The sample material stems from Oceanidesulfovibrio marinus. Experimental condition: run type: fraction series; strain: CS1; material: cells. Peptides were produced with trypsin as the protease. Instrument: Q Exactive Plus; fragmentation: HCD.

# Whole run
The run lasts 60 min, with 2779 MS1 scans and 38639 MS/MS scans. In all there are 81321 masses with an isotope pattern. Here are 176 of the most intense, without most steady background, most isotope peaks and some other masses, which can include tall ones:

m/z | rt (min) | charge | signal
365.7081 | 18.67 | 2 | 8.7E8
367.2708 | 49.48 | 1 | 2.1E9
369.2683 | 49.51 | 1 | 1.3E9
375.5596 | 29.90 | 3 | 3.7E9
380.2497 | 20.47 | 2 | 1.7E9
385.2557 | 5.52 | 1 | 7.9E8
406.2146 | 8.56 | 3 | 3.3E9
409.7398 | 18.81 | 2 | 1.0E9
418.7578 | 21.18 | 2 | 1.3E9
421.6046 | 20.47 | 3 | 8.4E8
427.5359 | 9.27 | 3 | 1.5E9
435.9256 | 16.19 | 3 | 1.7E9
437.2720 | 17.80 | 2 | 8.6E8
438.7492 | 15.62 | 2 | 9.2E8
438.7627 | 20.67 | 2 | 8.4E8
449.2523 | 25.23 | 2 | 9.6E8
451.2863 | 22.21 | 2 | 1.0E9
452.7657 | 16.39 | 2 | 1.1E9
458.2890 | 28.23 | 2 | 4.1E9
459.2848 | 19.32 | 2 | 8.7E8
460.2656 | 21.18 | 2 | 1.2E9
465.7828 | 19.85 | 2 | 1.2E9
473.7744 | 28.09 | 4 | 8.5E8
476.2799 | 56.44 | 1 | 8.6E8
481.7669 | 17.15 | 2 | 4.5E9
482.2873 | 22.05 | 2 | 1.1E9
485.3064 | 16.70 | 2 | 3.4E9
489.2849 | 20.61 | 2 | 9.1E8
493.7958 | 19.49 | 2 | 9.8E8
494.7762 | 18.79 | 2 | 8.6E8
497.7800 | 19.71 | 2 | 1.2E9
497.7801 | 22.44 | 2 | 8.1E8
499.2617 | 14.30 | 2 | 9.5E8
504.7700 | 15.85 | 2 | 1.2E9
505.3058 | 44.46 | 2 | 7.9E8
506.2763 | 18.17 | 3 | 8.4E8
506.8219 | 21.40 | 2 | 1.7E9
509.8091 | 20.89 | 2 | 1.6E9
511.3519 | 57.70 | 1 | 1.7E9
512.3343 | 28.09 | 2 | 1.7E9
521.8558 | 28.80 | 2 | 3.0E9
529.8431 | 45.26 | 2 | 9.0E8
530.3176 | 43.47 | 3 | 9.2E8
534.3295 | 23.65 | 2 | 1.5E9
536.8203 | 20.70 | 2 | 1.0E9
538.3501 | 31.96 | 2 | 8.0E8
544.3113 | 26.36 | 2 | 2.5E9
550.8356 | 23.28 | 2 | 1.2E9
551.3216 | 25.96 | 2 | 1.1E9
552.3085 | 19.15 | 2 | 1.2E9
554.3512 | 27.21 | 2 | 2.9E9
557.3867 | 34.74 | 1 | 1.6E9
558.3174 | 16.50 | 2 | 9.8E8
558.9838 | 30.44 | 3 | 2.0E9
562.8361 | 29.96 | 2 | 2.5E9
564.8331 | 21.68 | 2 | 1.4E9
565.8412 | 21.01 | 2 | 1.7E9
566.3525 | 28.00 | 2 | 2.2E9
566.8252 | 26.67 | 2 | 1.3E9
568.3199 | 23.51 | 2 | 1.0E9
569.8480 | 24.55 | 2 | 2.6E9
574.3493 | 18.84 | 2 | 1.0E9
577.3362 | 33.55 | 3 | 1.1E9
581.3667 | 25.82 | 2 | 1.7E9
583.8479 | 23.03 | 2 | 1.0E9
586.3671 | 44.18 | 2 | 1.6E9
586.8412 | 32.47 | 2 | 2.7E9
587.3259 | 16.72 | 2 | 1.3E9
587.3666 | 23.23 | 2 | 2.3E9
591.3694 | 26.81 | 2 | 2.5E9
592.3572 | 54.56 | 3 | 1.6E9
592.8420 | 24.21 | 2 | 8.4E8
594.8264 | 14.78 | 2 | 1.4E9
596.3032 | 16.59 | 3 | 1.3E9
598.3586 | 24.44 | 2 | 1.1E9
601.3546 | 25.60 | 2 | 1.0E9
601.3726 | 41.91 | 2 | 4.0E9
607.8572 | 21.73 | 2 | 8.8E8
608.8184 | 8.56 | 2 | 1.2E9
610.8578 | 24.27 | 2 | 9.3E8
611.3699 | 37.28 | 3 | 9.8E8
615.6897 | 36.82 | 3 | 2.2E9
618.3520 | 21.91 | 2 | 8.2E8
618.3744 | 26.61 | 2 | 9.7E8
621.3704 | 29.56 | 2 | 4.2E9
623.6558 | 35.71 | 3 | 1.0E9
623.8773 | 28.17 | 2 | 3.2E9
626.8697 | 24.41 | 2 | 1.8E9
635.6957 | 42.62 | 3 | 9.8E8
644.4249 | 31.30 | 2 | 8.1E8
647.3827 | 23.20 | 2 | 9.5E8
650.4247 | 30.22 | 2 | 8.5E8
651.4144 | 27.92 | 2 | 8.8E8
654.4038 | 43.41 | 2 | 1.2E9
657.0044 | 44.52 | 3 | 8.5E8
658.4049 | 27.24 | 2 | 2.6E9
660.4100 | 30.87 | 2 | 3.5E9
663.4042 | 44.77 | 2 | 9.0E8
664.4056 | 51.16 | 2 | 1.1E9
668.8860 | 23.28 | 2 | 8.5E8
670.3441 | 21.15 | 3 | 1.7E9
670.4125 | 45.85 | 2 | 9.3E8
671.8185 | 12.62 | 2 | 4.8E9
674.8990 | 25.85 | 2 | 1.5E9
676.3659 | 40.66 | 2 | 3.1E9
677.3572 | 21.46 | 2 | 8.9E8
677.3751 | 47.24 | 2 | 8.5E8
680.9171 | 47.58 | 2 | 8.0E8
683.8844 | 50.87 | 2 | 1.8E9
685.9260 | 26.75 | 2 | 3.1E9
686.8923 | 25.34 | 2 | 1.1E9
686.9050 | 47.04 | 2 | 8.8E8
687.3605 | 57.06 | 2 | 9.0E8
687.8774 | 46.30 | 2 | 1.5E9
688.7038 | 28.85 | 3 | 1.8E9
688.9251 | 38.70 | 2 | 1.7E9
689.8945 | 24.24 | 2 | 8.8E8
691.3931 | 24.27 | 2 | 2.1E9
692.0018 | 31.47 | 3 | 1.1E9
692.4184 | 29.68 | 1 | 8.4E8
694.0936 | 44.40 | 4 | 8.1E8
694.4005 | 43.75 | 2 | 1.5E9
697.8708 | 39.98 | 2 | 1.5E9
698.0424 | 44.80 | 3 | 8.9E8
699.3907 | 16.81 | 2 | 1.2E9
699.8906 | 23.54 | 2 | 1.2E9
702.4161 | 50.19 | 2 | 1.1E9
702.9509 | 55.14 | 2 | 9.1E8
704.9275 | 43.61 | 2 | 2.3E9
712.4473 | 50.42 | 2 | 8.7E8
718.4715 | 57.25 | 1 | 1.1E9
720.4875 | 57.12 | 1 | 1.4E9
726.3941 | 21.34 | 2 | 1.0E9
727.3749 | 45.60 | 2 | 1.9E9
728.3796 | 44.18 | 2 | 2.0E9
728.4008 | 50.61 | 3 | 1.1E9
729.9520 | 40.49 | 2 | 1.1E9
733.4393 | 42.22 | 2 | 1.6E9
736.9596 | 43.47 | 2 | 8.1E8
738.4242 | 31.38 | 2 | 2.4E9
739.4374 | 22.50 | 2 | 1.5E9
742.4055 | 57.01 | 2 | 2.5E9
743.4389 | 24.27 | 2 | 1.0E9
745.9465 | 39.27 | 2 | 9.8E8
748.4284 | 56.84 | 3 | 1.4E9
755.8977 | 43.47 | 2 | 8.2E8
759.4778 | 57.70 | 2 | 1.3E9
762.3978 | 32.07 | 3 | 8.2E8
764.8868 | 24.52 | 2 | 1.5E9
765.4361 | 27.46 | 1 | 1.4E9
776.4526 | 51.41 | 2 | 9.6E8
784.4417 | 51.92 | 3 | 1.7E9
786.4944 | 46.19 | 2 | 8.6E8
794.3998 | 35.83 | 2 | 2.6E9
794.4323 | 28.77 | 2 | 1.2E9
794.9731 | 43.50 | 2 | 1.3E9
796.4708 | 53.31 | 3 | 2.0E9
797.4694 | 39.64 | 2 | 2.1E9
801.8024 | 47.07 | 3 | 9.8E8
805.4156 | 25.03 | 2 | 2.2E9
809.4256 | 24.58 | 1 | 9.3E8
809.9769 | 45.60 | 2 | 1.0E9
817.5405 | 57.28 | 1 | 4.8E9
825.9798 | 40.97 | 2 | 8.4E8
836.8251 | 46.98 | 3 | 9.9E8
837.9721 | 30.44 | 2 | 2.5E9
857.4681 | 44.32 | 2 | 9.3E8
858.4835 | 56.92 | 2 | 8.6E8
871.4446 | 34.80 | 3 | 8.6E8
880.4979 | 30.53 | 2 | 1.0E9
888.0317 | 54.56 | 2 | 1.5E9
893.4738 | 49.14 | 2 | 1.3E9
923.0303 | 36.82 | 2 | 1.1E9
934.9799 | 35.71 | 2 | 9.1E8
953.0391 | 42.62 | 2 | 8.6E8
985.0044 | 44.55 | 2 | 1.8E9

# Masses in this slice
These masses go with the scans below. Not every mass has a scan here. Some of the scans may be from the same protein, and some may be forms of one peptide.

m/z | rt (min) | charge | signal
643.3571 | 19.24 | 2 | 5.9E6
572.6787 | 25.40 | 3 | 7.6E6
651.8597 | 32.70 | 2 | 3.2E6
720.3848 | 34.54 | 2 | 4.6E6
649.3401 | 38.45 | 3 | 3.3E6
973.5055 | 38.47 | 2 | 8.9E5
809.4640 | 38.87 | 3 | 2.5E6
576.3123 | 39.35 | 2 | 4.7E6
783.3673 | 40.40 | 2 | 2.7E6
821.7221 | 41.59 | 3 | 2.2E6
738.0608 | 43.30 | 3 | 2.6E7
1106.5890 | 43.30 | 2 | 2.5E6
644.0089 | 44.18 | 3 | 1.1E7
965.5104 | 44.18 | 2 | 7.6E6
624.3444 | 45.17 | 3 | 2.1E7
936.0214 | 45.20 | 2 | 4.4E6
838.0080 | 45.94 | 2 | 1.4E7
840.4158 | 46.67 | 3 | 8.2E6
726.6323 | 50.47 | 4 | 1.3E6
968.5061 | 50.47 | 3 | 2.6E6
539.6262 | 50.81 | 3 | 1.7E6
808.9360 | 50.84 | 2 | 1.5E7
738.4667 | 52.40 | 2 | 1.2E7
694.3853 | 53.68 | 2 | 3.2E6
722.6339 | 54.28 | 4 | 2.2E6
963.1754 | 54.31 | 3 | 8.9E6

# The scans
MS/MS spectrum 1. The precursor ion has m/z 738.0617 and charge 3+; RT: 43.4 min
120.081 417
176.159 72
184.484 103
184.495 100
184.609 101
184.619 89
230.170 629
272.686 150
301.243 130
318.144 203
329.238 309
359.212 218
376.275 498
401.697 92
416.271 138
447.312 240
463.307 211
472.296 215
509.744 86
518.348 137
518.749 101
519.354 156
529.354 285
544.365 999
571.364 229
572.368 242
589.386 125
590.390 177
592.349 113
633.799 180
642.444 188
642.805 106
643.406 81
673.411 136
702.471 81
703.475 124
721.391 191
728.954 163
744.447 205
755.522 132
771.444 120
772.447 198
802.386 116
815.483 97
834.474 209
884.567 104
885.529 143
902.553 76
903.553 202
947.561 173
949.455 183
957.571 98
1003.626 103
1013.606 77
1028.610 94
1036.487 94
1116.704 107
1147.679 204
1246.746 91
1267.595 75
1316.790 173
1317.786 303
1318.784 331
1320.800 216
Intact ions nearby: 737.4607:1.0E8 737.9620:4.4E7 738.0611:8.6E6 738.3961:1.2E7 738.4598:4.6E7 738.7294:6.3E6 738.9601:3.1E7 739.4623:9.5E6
Suggested sequence: [TMT6plex]-AGQDNSFSFTLAAEPAK[TMT6plex] (0.99)
From: PEGA domain-containing protein (E8L03_03875, A0ABX6NKT9)
Peak assignments: imm F (120.08), cleaved tag (230.17), y3++ (272.69), y1 (376.28), y2 (447.31), y3 (544.37), y4 (673.41), y5 (744.45), b6 (802.39), y6 (815.48), b7 (949.46), b8 (1036.49)
Apparently also in the isolation window: [TMT6plex]-ELVAEIAAAK[TMT6plex] (2+, m/z 736.96): b2 (472.30), y3 (518.35), b3 (571.36), y4 (589.39), y5 (702.47), b5 (771.44), y7 (902.55)

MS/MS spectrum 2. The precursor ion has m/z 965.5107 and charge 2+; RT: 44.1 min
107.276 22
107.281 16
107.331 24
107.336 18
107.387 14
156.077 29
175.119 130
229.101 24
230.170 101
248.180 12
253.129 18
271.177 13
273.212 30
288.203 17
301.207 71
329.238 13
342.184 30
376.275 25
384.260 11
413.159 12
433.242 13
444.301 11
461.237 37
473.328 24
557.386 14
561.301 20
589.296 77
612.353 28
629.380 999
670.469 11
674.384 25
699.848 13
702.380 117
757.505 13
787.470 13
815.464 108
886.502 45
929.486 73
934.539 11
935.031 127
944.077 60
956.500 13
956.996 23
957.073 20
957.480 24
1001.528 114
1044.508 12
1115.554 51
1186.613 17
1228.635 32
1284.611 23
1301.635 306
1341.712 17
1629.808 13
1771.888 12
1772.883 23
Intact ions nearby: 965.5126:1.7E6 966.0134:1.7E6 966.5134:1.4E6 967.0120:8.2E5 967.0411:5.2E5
Suggested sequence: [TMT6plex]-AC[Carbamidomethyl]QLIADNADPMLIR (0.99)
From: Motility protein A (DQK91_13270, A0A6P1ZEQ7)
Peak assignments: y1 (175.12), internal PM (229.10), cleaved tag (230.17), y2-NH3 (271.18), a1 (273.21), y2 (288.20), b1 (301.21), internal PML (342.18), y3-NH3 (384.26), a2 (433.24), b2 (461.24), a3 (561.30), b3 (589.30), y5-NH3 (612.35), y5 (629.38), a4 (674.38), b4 (702.38), a5 (787.47), b5 (815.46), b6 (886.50), y8 (929.49), precursor-H2O++ (956.50), precursor-NH3++ (957.00), b7 (1001.53), y9 (1044.51), b9 (1186.61), y11 (1228.64), b10-NH3 (1284.61), b10 (1301.64), y12 (1341.71), y14 (1629.81)

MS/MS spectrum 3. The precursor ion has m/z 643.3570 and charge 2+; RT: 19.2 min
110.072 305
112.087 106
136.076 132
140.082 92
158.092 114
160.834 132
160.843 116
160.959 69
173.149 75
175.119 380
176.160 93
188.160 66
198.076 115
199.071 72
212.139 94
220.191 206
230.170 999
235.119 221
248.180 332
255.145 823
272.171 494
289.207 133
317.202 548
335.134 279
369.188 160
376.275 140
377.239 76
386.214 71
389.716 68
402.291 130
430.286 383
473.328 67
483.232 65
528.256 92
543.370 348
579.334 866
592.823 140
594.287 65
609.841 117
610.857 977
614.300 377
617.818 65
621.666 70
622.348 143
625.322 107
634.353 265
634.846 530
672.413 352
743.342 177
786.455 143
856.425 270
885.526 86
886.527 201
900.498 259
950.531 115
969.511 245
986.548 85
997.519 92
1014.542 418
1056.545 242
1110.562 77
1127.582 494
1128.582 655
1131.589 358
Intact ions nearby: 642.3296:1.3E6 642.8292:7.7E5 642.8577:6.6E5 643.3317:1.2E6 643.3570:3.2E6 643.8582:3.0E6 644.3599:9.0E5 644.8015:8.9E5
Suggested sequence: [TMT6plex]-SILENNNPR (0.99)
From: Motility protein A (DQK91_13270, A0A6P1ZEQ7)
Peak assignments: imm R-NH3 (112.09), y1-NH3 (158.09), y1 (175.12), cleaved tag (230.17), y2-NH3 (255.15), y2 (272.17), a1 (289.21), b1 (317.20), y3-NH3 (369.19), y3 (386.21), a2 (402.29), b2 (430.29), y4-NH3 (483.23), b3 (543.37), y5 (614.30), precursor-H2O++ (634.35), precursor-NH3++ (634.85), b4 (672.41), y6 (743.34), b5 (786.46), y7 (856.43), b6 (900.50), y8 (969.51), a7 (986.55), b7-NH3 (997.52), b7 (1014.54)

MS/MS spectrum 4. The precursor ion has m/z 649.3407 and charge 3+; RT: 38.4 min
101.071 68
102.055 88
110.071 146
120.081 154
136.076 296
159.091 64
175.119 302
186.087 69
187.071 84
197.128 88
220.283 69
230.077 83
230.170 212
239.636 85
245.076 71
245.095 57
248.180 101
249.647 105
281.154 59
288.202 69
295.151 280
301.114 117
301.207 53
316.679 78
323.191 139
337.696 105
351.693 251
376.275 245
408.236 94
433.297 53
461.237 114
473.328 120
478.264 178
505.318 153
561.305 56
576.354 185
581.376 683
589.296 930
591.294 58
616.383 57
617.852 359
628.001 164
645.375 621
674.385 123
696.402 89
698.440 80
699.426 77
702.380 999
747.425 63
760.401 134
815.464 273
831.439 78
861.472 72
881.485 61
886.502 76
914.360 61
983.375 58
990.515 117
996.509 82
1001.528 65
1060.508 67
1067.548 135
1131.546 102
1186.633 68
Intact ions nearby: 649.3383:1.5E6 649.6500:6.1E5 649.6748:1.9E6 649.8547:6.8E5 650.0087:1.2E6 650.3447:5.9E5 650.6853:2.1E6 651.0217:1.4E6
Compared with scan 2, this peptide measures about 15.99 Da heavier. Shared peaks include scan 2's b2, b3, b4, b5, b6, b7, y1 and y2. Shifted by that mass: scan 2's y5 to 645.38, y9 to 1060.51.
Suggested sequence: [TMT6plex]-AC[Carbamidomethyl]QLIADNADPM[Oxidation]LIR (0.99)
From: Motility protein A (DQK91_13270, A0A6P1ZEQ7)
Peak assignments: imm Q (101.07), y1 (175.12), cleaved tag (230.17), y2 (288.20), internal ADN (301.11), b1 (301.21), y5++ (323.19), b2 (461.24), a3 (561.31), y5-CH4SO (581.38), b3 (589.30), y5 (645.38), a4 (674.39), y6-CH4SO (696.40), b4 (702.38), y6 (760.40), b5 (815.46), y7 (831.44), y8-CH4SO (881.49), b6 (886.50), y9-CH4SO (996.51), b7 (1001.53), y9 (1060.51), y10-CH4SO (1067.55), y10 (1131.55)

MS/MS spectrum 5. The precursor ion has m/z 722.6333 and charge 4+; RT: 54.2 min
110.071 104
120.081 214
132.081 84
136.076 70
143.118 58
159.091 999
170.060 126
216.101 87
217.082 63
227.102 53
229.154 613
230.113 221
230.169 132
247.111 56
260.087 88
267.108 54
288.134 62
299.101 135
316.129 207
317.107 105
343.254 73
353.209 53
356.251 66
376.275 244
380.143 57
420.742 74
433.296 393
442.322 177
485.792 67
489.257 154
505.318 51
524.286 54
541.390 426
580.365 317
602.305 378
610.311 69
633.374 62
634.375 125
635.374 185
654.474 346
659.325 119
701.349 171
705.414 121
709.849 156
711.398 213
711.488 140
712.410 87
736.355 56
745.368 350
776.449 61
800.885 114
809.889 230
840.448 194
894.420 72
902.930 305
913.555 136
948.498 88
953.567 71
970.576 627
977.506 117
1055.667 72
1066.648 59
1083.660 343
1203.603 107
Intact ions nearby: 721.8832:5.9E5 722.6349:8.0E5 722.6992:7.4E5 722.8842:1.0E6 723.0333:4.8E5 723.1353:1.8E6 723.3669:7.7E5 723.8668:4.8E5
Suggested sequence: [TMT6plex]-LVVIGSDGIWEATNPEHEMFGK[TMT6plex] (0.99)
From: histidine kinase (E8L03_14565, A0ABX6NKB1)
Peak assignments: imm H (110.07), imm F (120.08), imm W (159.09), internal PE (227.10), cleaved tag (230.17), internal GSD (260.09), internal EH (267.11), internal WE-CO (288.13), internal WE (316.13), internal GSDG (317.11), b1 (343.25), y1 (376.28), y2 (433.30), b2 (442.32), y6++ (489.26), b3 (541.39), y3 (580.37), y8++ (602.31), b4 (654.47), y9++ (659.33), y10++ (709.85), y4 (711.40), y11++ (745.37), y12-H2O++ (800.89), y12++ (809.89), y5 (840.45), y13-NH3++ (894.42), y13++ (902.93), b7 (913.56), b8 (970.58), y6 (977.51), a9 (1055.67), b9 (1083.66), y8 (1203.60)

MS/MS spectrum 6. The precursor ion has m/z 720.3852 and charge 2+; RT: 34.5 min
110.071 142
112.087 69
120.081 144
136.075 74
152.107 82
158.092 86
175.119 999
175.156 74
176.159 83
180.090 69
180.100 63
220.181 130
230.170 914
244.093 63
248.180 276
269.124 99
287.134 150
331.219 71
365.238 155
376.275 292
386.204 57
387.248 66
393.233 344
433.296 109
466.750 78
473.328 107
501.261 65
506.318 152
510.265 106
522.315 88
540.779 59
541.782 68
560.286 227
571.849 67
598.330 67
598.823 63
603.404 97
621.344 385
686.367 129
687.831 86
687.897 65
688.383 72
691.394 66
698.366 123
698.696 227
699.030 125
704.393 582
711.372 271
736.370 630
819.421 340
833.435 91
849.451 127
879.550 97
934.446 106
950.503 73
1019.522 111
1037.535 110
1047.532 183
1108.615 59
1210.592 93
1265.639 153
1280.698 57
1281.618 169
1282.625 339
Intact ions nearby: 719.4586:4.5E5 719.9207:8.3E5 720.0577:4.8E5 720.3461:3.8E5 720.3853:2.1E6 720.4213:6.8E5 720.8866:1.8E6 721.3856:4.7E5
Suggested sequence: [TMT6plex]-YIDDLTSVER (0.99)
From: histidine kinase (E8L03_14565, A0ABX6NKB1)
Peak assignments: imm R-NH3 (112.09), imm Y (136.08), y1-NH3 (158.09), y1 (175.12), cleaved tag (230.17), y2-NH3 (287.13), a1 (365.24), y3-NH3 (386.20), b1 (393.23), b2 (506.32), b3 (621.34), y6 (704.39), precursor-H2O++ (711.37), b4 (736.37), y7 (819.42), b5 (849.45), y8 (934.45), b6 (950.50), b7-H2O (1019.52), b7 (1037.54), y9 (1047.53), b9 (1265.64)

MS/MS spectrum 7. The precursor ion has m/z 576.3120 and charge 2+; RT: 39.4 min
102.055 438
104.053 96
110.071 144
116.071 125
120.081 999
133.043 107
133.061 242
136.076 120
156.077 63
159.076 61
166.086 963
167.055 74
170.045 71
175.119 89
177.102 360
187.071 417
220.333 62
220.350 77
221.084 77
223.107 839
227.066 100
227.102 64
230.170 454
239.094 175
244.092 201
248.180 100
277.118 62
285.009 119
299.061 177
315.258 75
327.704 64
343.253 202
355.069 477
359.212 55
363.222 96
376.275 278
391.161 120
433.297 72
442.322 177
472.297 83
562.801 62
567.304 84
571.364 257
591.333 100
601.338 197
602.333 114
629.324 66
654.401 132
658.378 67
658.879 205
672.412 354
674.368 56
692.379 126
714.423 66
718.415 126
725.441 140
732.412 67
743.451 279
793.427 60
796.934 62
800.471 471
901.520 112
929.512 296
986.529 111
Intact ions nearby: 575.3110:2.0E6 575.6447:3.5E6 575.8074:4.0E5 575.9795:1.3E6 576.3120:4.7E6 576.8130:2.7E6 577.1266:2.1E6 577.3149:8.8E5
Suggested sequence: [TMT6plex]-IVETAGEGF (0.99)
From: histidine kinase (E8L03_14565, A0ABX6NKB1)
Peak assignments: imm E (102.06), imm F (120.08), internal GE-CO (159.08), y1 (166.09), internal GE (187.07), y2 (223.11), cleaved tag (230.17), internal GEG (244.09), a1 (315.26), b1 (343.25), y4-H2O (391.16), b2 (442.32), precursor-H2O++ (567.30), b3 (571.36), b4-H2O (654.40), b4 (672.41), b5-H2O (725.44), b5 (743.45), b6 (800.47), a7 (901.52), b7 (929.51), b8 (986.53)

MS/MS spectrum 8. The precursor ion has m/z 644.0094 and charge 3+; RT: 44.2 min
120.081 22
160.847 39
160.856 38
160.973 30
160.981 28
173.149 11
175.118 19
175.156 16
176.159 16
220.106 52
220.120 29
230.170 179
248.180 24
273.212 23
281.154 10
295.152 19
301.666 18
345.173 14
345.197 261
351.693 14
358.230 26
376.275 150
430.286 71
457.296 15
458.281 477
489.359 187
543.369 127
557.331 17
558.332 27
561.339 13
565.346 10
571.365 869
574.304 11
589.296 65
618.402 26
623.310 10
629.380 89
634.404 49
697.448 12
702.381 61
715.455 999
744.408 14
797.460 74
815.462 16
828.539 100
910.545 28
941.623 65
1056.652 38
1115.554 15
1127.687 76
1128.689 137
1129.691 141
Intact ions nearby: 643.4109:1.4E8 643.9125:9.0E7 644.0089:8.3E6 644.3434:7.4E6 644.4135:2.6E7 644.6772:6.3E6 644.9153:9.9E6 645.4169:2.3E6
Same neutral mass as scan 2, at another charge and at about the same time. Recurring here: that scan's b3, b4, b5, y1 and y5.
Suggested sequence: [TMT6plex]-AC[Carbamidomethyl]QLIADNADPMLIR (0.90)
From: Motility protein A (DQK91_13270, A0A6P1ZEQ7)
Peak assignments: y1 (175.12), cleaved tag (230.17), a1 (273.21), b3 (589.30), y5 (629.38), b4 (702.38), y6 (744.41), b5-H2O (797.46), b5 (815.46)
Apparently also in the isolation window: [TMT6plex]-DLIPELK[TMT6plex] (2+, m/z 643.41): y1 (376.28), b2 (458.28), y2 (489.36), b3 (571.37), y3 (618.40), y4 (715.46), y5 (828.54), b6 (910.55), y6 (941.62)

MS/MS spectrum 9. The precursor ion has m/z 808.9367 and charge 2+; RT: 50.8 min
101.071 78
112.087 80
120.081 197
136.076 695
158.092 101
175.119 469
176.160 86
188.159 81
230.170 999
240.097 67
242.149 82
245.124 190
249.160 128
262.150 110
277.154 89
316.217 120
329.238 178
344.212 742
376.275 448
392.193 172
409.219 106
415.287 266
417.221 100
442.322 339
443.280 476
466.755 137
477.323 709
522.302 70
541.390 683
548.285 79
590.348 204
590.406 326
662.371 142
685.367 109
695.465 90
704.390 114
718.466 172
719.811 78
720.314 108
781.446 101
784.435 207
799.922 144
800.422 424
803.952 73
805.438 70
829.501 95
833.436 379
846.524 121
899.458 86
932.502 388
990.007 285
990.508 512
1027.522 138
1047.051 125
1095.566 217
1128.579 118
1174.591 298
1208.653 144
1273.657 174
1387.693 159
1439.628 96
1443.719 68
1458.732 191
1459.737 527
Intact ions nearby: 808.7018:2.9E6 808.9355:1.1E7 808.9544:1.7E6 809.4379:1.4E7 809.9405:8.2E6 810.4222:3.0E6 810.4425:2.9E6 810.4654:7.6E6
Suggested sequence: [TMT6plex]-NVFNEVYLFSR (0.99)
From: histidine kinase (E8L03_14565, A0ABX6NKB1)
Peak assignments: imm R-NH3 (112.09), imm F (120.08), imm Y (136.08), y1-NH3 (158.09), y1 (175.12), cleaved tag (230.17), y2-NH3 (245.12), internal YL-CO (249.16), y2 (262.15), internal YL (277.15), a1 (316.22), b1 (344.21), y3-NH3 (392.19), y3 (409.22), a2 (415.29), b2 (443.28), y4 (522.30), b3 (590.35), y5 (685.37), b4 (704.39), y6 (784.44), precursor-H2O++ (799.92), precursor-NH3++ (800.42), a5 (805.44), b5 (833.44), b6 (932.50), y8 (1027.52), b7 (1095.57), y9 (1174.59), b8 (1208.65), y10 (1273.66)

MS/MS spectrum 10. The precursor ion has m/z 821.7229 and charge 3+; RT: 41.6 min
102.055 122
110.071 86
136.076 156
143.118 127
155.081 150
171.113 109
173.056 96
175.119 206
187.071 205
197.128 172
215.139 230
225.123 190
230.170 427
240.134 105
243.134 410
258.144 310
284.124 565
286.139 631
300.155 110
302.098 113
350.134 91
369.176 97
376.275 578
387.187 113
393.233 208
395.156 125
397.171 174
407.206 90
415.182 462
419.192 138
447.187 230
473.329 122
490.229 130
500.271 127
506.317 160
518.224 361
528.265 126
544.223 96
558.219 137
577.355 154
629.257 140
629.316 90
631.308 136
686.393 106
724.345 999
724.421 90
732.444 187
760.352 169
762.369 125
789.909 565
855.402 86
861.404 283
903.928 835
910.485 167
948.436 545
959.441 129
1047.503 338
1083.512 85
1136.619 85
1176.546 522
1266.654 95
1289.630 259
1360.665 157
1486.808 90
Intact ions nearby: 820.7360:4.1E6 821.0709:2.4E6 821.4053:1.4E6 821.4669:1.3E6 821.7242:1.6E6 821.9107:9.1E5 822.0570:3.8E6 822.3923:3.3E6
Suggested sequence: DGIELEPGEYAIEVSHPGYMTR (0.99)
From: PEGA domain-containing protein (E8L03_03875, A0ABX6NKT9)
Peak assignments: imm E (102.06), imm H (110.07), imm Y (136.08), internal GI-CO (143.12), internal PG (155.08), internal GI (171.11), b2 (173.06), y1 (175.12), internal GE (187.07), internal IE-CO (215.14), internal IE-H2O (225.12), internal IE (243.13), a3 (258.14), internal EPG (284.12), b3 (286.14), internal GIE (300.16), internal GEY (350.13), a4 (387.19), b4-H2O (397.17), y3 (407.21), b4 (415.18), internal PGEY (447.19), a5 (500.27), internal PGEYA (518.22), b5 (528.27), internal PGEYAI (631.31), y6 (724.35), y13++ (762.37), y15++ (855.40), y7 (861.40), y16++ (903.93), y8 (948.44), y17-H2O++ (959.44), y9 (1047.50), y10 (1176.55), y11 (1289.63), y12 (1360.67)

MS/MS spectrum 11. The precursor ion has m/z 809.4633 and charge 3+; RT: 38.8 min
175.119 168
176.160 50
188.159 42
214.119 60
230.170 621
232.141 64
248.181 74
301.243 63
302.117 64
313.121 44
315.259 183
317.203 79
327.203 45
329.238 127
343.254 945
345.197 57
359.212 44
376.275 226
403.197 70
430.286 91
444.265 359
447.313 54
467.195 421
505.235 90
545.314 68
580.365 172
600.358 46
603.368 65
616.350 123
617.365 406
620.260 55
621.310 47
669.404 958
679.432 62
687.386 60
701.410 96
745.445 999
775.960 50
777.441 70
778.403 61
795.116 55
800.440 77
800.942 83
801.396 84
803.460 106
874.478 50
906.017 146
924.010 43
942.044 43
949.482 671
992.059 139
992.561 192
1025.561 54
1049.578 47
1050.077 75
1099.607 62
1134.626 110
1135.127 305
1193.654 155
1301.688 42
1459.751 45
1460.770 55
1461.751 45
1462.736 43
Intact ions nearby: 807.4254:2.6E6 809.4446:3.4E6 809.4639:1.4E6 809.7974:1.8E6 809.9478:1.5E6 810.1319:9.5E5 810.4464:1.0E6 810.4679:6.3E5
Suggested sequence: [TMT6plex]-VN[Deamidated]TAPYK[TMT6plex]PAGGTMVGFK[TMT6plex] (0.99)
From: PEGA domain-containing protein (E8L03_03875, A0ABX6NKT9)
Peak assignments: cleaved tag (230.17), a1 (301.24), b1 (329.24), y1 (376.28), b2 (444.27), b3 (545.31), y3 (580.37), b4 (616.35), b7++ (617.37), y4 (679.43), b9++ (701.41), y11++ (775.96), b12-NH3++ (800.44), b12-NH3++ iso1 (800.94), precursor-H2O+++ (803.46), b13++ (874.48), y13++ (906.02), b14++ (924.01), y15++ (992.06), y15++ iso1 (992.56), y8 (1025.56), y16++ (1049.58), y16++ iso1 (1050.08), y10 (1193.65)

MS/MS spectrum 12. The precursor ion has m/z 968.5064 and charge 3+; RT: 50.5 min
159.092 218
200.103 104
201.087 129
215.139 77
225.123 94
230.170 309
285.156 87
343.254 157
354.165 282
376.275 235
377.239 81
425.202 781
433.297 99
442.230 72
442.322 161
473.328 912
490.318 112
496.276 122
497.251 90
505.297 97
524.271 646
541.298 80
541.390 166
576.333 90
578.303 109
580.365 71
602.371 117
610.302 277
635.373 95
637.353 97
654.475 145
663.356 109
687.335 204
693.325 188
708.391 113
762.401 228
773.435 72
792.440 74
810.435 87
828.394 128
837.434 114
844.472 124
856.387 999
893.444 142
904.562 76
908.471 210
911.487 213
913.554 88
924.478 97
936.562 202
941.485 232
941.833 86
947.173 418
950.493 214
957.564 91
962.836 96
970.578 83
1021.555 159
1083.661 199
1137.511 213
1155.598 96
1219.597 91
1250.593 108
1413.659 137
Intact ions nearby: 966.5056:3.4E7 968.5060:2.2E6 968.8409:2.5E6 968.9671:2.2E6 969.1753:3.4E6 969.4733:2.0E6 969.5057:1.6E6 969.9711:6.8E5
Compared with scan 5, this peptide measures about 15.99 Da heavier. The peaks in common include that scan's b3, b4, b7, b8, b9, y1, y2 and y3. Moved by the same mass, divided by the ion's charge: scan 5's y6++ to 497.25, y8 to 1219.60, y8++ to 610.30.
Suggested sequence: [TMT6plex]-LVVIGSDGIWEATNPEHEM[Oxidation]FGK[TMT6plex] (0.99)
From: histidine kinase (E8L03_14565, A0ABX6NKB1)
Peak assignments: imm W (159.09), cleaved tag (230.17), b1 (343.25), y1 (376.28), y2 (433.30), b2 (442.32), y6++ (497.25), b3 (541.39), y8-CH4SO++ (578.30), y3 (580.37), y8++ (610.30), b4 (654.48), y5-CH4SO (792.44), b7 (913.55), precursor-CH4SO+++ (947.17), precursor-NH3+++ (962.84), b8 (970.58), b9 (1083.66), y8-CH4SO (1155.60), y8 (1219.60)

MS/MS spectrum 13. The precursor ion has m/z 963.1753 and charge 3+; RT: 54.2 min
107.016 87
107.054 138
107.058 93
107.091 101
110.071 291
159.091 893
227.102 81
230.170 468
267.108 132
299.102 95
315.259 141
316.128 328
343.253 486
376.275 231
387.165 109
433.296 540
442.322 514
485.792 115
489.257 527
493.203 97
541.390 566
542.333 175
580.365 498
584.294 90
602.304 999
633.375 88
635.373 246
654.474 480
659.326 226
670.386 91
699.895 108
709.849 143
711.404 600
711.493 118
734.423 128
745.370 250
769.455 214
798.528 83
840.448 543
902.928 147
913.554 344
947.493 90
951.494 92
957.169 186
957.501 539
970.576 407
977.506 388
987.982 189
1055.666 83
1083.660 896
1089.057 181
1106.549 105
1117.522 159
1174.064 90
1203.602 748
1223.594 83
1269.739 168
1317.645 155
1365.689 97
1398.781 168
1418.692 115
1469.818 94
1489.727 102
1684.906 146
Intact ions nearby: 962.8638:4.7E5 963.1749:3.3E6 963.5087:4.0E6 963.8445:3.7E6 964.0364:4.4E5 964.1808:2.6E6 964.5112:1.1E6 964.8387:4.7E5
The same neutral mass as scan 5, at another charge and at about the same time. Recurring here: that scan's y6, y6++, y8, y8++, y9++, y10++, y11++ and y13++.
Suggested sequence: [TMT6plex]-LVVIGSDGIWEATNPEHEMFGK[TMT6plex] (0.99)
From: histidine kinase (E8L03_14565, A0ABX6NKB1)
Peak assignments: imm H (110.07), imm W (159.09), internal PE (227.10), cleaved tag (230.17), internal EH (267.11), a1 (315.26), internal WE (316.13), b1 (343.25), y1 (376.28), internal WEA (387.17), y2 (433.30), b2 (442.32), y6++ (489.26), internal PEHE (493.20), b3 (541.39), y3 (580.37), y8++ (602.30), b4 (654.47), y9++ (659.33), y10++ (709.85), y4 (711.40), b5 (711.49), y11++ (745.37), b6 (798.53), y5 (840.45), y13++ (902.93), b7 (913.55), precursor-H2O+++ (957.17), precursor-NH3+++ (957.50), b8 (970.58), y6 (977.51), y15++ (987.98), a9 (1055.67), b9 (1083.66), b18++ (1089.06), y7 (1106.55), y18++ (1117.52), y19++ (1174.06), y8 (1203.60), y20++ (1223.59), b10 (1269.74), y9 (1317.65), b11 (1398.78), y10 (1418.69), b12 (1469.82), y11 (1489.73), b14 (1684.91)

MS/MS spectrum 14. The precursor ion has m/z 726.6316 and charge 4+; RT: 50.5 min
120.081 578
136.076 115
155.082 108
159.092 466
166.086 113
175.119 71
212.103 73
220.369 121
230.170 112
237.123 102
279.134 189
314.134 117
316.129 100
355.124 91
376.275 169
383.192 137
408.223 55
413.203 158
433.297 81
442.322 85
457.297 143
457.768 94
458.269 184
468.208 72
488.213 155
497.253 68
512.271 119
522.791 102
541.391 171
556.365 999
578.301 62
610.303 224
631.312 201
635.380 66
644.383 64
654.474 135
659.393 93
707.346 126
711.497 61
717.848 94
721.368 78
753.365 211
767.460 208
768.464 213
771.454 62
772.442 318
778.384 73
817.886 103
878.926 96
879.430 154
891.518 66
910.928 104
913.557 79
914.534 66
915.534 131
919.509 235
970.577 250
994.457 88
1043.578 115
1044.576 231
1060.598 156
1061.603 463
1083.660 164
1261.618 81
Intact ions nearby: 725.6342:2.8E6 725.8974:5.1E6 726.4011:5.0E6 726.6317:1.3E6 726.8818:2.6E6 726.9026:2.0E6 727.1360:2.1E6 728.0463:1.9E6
The same neutral mass as scan 12, in a different charge state and at about the same time. The peaks in common include scan 12's b4, b7, b8, b9, y1, y2, y6++ and y8++.
Suggested sequence: [TMT6plex]-LVVIGSDGIWEATNPEHEM[Oxidation]FGK[TMT6plex] (0.99)
From: histidine kinase (E8L03_14565, A0ABX6NKB1)
Peak assignments: imm F (120.08), imm W (159.09), cleaved tag (230.17), y1 (376.28), y2 (433.30), b2 (442.32), internal WEAT (488.21), y6++ (497.25), b3 (541.39), y8-CH4SO++ (578.30), y8++ (610.30), b4 (654.47), b5 (711.50), y10++ (717.85), y11-CH4SO++ (721.37), y11++ (753.37), y12++ (817.89), y13-CH4SO++ (878.93), y13-CH4SO++ iso1 (879.43), y13++ (910.93), b7 (913.56), b8 (970.58), b9 (1083.66)

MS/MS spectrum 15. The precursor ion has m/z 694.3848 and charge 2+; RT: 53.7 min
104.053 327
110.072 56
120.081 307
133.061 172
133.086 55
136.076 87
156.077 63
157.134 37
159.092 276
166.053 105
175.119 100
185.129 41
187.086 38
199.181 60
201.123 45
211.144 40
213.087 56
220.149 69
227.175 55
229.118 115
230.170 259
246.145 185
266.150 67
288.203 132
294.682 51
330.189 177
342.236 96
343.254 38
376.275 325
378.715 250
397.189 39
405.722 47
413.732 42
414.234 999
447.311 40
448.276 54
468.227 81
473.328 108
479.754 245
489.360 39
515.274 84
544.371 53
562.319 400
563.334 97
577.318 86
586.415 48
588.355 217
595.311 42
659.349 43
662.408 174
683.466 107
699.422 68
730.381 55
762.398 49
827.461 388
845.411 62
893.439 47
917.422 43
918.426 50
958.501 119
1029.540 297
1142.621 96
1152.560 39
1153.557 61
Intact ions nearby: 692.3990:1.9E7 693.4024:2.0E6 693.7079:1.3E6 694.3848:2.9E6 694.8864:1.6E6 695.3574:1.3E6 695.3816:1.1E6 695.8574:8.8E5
Suggested sequence: [TMT6plex]-FANPPAMALLN (0.99)
From: histidine kinase (E8L03_14565, A0ABX6NKB1)
Peak assignments: imm M (104.05), imm F (120.08), y1 (133.06), y2-NH3 (229.12), cleaved tag (230.17), y2 (246.15), internal PPA (266.15), internal PPAM (397.19), b2 (448.28), internal PPAMA (468.23), b3 (562.32), b6 (827.46), b7 (958.50), b8 (1029.54), b9 (1142.62)

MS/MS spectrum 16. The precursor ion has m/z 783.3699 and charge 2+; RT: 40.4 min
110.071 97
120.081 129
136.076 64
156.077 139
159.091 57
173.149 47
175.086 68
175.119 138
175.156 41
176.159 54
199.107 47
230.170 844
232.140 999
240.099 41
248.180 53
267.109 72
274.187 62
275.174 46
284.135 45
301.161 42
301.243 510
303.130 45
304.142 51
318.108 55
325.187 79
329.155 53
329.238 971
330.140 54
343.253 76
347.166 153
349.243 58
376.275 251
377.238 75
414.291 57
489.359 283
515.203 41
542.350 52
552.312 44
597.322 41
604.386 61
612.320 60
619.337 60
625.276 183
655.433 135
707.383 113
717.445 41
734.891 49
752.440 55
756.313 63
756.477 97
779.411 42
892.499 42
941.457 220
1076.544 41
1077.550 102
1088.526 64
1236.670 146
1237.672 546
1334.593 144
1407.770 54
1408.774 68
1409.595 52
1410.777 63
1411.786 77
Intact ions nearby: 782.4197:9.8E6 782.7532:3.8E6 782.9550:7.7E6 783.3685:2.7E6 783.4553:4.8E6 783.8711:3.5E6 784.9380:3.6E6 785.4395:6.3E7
Suggested sequence: [TMT6plex]-FGYSAADFMN[Deamidated]GR (0.99)
From: histidine kinase (E8L03_14565, A0ABX6NKB1)
Peak assignments: imm F (120.08), imm Y (136.08), y1 (175.12), cleaved tag (230.17), y2 (232.14), y3-H2O (329.16), y3-NH3 (330.14), y3 (347.17), a1 (349.24), b1 (377.24), b3 (597.32), y5 (625.28), b7 (941.46), b8 (1088.53), b10 (1334.59)

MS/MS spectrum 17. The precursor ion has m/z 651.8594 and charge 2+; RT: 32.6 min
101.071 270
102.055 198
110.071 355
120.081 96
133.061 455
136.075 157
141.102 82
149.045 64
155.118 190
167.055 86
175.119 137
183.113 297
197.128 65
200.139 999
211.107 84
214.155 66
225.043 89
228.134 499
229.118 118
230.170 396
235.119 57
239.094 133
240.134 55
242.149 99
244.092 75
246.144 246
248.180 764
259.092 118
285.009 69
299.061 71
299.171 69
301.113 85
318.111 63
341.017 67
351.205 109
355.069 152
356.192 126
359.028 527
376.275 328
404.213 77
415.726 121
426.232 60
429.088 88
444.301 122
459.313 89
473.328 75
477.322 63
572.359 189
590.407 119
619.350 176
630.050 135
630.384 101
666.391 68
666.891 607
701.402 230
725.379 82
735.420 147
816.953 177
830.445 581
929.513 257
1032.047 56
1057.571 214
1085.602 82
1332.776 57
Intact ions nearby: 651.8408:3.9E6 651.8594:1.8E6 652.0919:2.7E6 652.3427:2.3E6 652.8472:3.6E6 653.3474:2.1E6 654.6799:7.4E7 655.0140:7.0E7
Suggested sequence: [TMT6plex]-TLQEEVQLN (0.99)
From: Motility protein A (DQK91_13270, A0A6P1ZEQ7)
Peak assignments: imm Q (101.07), imm E (102.06), y1 (133.06), y2-H2O (228.13), y2-NH3 (229.12), cleaved tag (230.17), y2 (246.14), y3-H2O (356.19), b2 (444.30), b3 (572.36), b4 (701.40), b5 (830.45), b6 (929.51), b7 (1057.57)

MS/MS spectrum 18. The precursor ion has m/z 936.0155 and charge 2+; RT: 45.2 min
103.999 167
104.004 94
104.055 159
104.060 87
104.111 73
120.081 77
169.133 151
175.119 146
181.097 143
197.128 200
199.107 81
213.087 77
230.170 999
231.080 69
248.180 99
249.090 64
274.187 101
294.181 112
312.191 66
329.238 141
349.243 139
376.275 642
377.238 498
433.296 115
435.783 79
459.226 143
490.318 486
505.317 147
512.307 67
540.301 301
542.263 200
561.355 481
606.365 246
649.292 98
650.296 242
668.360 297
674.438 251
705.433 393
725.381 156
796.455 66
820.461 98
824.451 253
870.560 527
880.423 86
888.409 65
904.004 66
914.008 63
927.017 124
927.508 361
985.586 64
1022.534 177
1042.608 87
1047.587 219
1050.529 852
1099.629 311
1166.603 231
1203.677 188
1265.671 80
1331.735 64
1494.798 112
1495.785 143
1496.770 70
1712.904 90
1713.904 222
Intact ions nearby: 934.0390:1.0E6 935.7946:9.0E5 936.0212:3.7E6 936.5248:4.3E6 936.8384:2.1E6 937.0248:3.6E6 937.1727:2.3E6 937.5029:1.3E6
Suggested sequence: [TMT6plex]-FYQGVLNDVTEK[TMT6plex] (0.90)
From: histidine kinase (E8L03_14565, A0ABX6NKB1)
Peak assignments: imm F (120.08), cleaved tag (230.17), a1 (349.24), y1 (376.28), b1 (377.24), y2 (505.32), a2 (512.31), b2 (540.30), y3 (606.37), b3 (668.36), y4 (705.43), b4 (725.38), a5 (796.46), y5 (820.46), b5 (824.45), precursor-H2O++ (927.02), precursor-NH3++ (927.51), y7 (1047.59), b8 (1166.60), y9 (1203.68), b9 (1265.67), y10 (1331.74), y11 (1494.80)

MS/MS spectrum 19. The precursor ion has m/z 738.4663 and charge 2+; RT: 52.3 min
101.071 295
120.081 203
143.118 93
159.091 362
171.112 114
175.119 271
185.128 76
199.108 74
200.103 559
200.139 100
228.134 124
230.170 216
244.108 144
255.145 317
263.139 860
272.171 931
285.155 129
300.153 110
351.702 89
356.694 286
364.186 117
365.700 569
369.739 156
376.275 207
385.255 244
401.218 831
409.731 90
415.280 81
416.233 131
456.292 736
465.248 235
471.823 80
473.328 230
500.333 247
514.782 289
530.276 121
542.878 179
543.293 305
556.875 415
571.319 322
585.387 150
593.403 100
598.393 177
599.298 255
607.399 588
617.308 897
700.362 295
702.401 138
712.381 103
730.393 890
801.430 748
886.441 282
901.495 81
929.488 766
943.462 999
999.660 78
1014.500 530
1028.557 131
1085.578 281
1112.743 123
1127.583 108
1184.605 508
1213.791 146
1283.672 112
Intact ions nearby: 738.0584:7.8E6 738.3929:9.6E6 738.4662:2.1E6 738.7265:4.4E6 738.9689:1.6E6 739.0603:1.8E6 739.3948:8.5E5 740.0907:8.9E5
Suggested sequence: [TMT6plex]-K[TMT6plex]EILGLTPF (0.95)
From: histidine kinase (E8L03_14565, A0ABX6NKB1)
Peak assignments: imm F (120.08), cleaved tag (230.17), y2 (263.14), y3 (364.19), b4++ (471.82), b5++ (500.33), b6++ (556.88), b7-H2O++ (598.39), b7++ (607.40), b5 (999.66), b6 (1112.74), b7 (1213.79)

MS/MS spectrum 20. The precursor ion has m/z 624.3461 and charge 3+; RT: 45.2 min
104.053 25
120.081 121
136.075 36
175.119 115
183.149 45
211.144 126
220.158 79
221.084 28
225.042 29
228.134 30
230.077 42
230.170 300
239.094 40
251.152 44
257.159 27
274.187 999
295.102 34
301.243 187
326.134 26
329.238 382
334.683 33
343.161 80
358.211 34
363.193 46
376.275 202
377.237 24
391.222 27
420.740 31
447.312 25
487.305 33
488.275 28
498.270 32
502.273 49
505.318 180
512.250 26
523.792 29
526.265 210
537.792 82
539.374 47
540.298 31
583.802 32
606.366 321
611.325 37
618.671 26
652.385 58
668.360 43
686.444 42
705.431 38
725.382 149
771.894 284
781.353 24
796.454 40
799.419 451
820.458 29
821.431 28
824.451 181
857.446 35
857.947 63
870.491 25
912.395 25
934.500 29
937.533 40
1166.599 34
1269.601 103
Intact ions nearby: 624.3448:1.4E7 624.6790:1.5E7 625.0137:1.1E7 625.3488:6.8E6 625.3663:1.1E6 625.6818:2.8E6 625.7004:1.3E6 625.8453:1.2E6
The same neutral mass as scan 18, in a different charge state and at about the same time. Recurring here: that scan's b4, b5, b8, y1, y2, y3, y4 and y5.
Suggested sequence: [TMT6plex]-FYQGVLNDVTEK[TMT6plex] (0.90)
From: histidine kinase (E8L03_14565, A0ABX6NKB1)
Peak assignments: imm F (120.08), imm Y (136.08), cleaved tag (230.17), internal LND (343.16), y1 (376.28), b1 (377.24), y2-H2O (487.31), y2 (505.32), b2 (540.30), y3 (606.37), precursor-NH3+++ (618.67), b3 (668.36), y4 (705.43), b4 (725.38), a5 (796.45), y5 (820.46), b5 (824.45), y6 (934.50), b6 (937.53), b8 (1166.60)

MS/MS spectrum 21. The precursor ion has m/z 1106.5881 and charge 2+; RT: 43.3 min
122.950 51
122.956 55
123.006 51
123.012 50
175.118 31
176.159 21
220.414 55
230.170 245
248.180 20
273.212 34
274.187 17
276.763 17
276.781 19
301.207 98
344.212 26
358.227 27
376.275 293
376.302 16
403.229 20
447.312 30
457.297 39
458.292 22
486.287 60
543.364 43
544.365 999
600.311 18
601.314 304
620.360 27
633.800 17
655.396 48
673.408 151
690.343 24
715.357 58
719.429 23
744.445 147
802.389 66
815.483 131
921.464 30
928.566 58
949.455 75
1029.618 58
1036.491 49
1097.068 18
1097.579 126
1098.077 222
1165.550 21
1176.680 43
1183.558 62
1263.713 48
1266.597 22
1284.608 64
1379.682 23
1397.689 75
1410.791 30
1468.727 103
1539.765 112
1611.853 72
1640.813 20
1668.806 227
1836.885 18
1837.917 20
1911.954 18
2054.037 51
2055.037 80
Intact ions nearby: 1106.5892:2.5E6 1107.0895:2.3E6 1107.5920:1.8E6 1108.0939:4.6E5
The same neutral mass as scan 1, at another charge and at about the same time. The peaks in common include that scan's b7, b8, y1, y2, y3, y4, y5 and y6.
Suggested sequence: [TMT6plex]-AGQDNSFSFTLAAEPAK[TMT6plex] (0.99)
From: PEGA domain-containing protein (E8L03_03875, A0ABX6NKT9)
Peak assignments: cleaved tag (230.17), a1 (273.21), b1 (301.21), b2 (358.23), y1 (376.28), y2 (447.31), a3 (458.29), b3 (486.29), y3 (544.37), b4 (601.31), y4-H2O (655.40), y4 (673.41), b5 (715.36), y5 (744.45), b6 (802.39), y6 (815.48), a7 (921.46), y7 (928.57), b7 (949.46), y8 (1029.62), b8 (1036.49), precursor-H2O++ (1097.58), precursor-NH3++ (1098.08), b9-H2O (1165.55), y9 (1176.68), b9 (1183.56), y10 (1263.71), b10-H2O (1266.60), b10 (1284.61), b11-H2O (1379.68), b11 (1397.69), y11 (1410.79), b12 (1468.73), b13 (1539.77), y13 (1611.85), a14 (1640.81), b14 (1668.81), b16 (1836.89), y15-NH3 (1837.92), y16 (1911.95)

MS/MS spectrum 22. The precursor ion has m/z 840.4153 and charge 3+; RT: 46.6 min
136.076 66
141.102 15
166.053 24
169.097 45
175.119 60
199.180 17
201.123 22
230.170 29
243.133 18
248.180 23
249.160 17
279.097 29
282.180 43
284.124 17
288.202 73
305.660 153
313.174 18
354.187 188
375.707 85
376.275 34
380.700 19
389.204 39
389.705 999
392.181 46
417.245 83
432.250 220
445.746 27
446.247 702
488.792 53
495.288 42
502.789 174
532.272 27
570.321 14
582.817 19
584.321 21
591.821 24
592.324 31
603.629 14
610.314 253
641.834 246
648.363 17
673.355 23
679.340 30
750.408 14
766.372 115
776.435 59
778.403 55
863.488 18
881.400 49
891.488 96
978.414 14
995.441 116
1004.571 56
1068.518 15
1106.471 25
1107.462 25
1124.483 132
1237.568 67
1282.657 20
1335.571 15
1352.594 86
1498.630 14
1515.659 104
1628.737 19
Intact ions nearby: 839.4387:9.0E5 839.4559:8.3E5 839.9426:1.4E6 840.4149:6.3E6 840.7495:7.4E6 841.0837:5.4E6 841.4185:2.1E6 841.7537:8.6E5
Suggested sequence: [TMT6plex]-AGHDPALIYDIENDSFDELR (0.99)
From: histidine kinase (E8L03_14565, A0ABX6NKB1)
Peak assignments: imm Y (136.08), internal PA-CO (141.10), internal PA (169.10), y1 (175.12), cleaved tag (230.17), internal IE (243.13), internal YD (279.10), internal PAL (282.18), internal DPA (284.12), y2 (288.20), b4++ (305.66), b5++ (354.19), b6-H2O++ (380.70), b6++ (389.71), internal IYD (392.18), y3 (417.25), b7++ (446.25), b3 (495.29), b8++ (502.79), y4 (532.27), b9++ (584.32), b4 (610.31), b10++ (641.83), internal PALIYD (673.36), y5 (679.34), a6 (750.41), y6 (766.37), b6 (778.40), a7 (863.49), y7 (881.40), b7 (891.49), y8-NH3 (978.41), y8 (995.44), b8 (1004.57), y9-H2O (1106.47), y9-NH3 (1107.46), y9 (1124.48), y10 (1237.57), b10 (1282.66), y11-NH3 (1335.57), y11 (1352.59), y12-NH3 (1498.63), y12 (1515.66), y13 (1628.74)

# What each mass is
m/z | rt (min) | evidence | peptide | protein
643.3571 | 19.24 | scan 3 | [TMT6plex]-SILENNNPR | Motility protein A (A0A6P1ZEQ7)
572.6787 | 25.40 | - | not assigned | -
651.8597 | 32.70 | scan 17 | [TMT6plex]-TLQEEVQLN | Motility protein A (A0A6P1ZEQ7)
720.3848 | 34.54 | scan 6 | [TMT6plex]-YIDDLTSVER | histidine kinase (A0ABX6NKB1)
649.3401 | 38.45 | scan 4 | [TMT6plex]-AC[Carbamidomethyl]QLIADNADPM[Oxidation]LIR | Motility protein A (A0A6P1ZEQ7)
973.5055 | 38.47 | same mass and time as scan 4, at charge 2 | [TMT6plex]-AC[Carbamidomethyl]QLIADNADPM[Oxidation]LIR | Motility protein A (A0A6P1ZEQ7)
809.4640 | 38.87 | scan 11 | [TMT6plex]-VN[Deamidated]TAPYK[TMT6plex]PAGGTMVGFK[TMT6plex] | PEGA domain-containing protein (A0ABX6NKT9)
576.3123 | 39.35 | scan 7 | [TMT6plex]-IVETAGEGF | histidine kinase (A0ABX6NKB1)
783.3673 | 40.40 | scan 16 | [TMT6plex]-FGYSAADFMN[Deamidated]GR | histidine kinase (A0ABX6NKB1)
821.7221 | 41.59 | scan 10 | DGIELEPGEYAIEVSHPGYMTR | PEGA domain-containing protein (A0ABX6NKT9)
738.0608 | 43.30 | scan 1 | [TMT6plex]-AGQDNSFSFTLAAEPAK[TMT6plex] | PEGA domain-containing protein (A0ABX6NKT9)
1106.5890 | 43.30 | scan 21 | [TMT6plex]-AGQDNSFSFTLAAEPAK[TMT6plex] | PEGA domain-containing protein (A0ABX6NKT9)
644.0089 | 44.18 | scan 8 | [TMT6plex]-AC[Carbamidomethyl]QLIADNADPMLIR | Motility protein A (A0A6P1ZEQ7)
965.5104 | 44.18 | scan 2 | [TMT6plex]-AC[Carbamidomethyl]QLIADNADPMLIR | Motility protein A (A0A6P1ZEQ7)
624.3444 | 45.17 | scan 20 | [TMT6plex]-FYQGVLNDVTEK[TMT6plex] | histidine kinase (A0ABX6NKB1)
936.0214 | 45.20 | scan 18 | [TMT6plex]-FYQGVLNDVTEK[TMT6plex] | histidine kinase (A0ABX6NKB1)
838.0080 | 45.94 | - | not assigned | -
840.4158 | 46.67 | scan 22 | [TMT6plex]-AGHDPALIYDIENDSFDELR | histidine kinase (A0ABX6NKB1)
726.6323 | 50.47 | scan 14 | [TMT6plex]-LVVIGSDGIWEATNPEHEM[Oxidation]FGK[TMT6plex] | histidine kinase (A0ABX6NKB1)
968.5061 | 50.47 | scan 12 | [TMT6plex]-LVVIGSDGIWEATNPEHEM[Oxidation]FGK[TMT6plex] | histidine kinase (A0ABX6NKB1)
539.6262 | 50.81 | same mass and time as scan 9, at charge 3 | [TMT6plex]-NVFNEVYLFSR | histidine kinase (A0ABX6NKB1)
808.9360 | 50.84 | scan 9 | [TMT6plex]-NVFNEVYLFSR | histidine kinase (A0ABX6NKB1)
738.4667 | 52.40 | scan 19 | [TMT6plex]-K[TMT6plex]EILGLTPF | histidine kinase (A0ABX6NKB1)
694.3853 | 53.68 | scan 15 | [TMT6plex]-FANPPAMALLN | histidine kinase (A0ABX6NKB1)
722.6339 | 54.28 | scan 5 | [TMT6plex]-LVVIGSDGIWEATNPEHEMFGK[TMT6plex] | histidine kinase (A0ABX6NKB1)
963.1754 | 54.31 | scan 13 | [TMT6plex]-LVVIGSDGIWEATNPEHEMFGK[TMT6plex] | histidine kinase (A0ABX6NKB1)

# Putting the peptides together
- Scans 1, 10, 11 and 21: 3 peptides of PEGA domain-containing protein (E8L03_03875, A0ABX6NKT9). These scans cover residues 28-44, 87-108 and 293-309 of its 327 residues.
- Scans 2, 3, 4, 8 and 17: 3 peptides of Motility protein A (DQK91_13270, A0A6P1ZEQ7). These scans cover residues 108-122, 208-216 and 224-232 of its 253 residues.
- Scans 5, 6, 7, 9, 12, 13, 14, 15, 16, 18, 19, 20 and 22: 9 peptides of histidine kinase (E8L03_14565, A0ABX6NKB1). These scans cover residues 138-148, 412-423, 468-477, 485-496, 513-521, 546-554, 752-771, 798-819 and 840-850 of its 872 residues.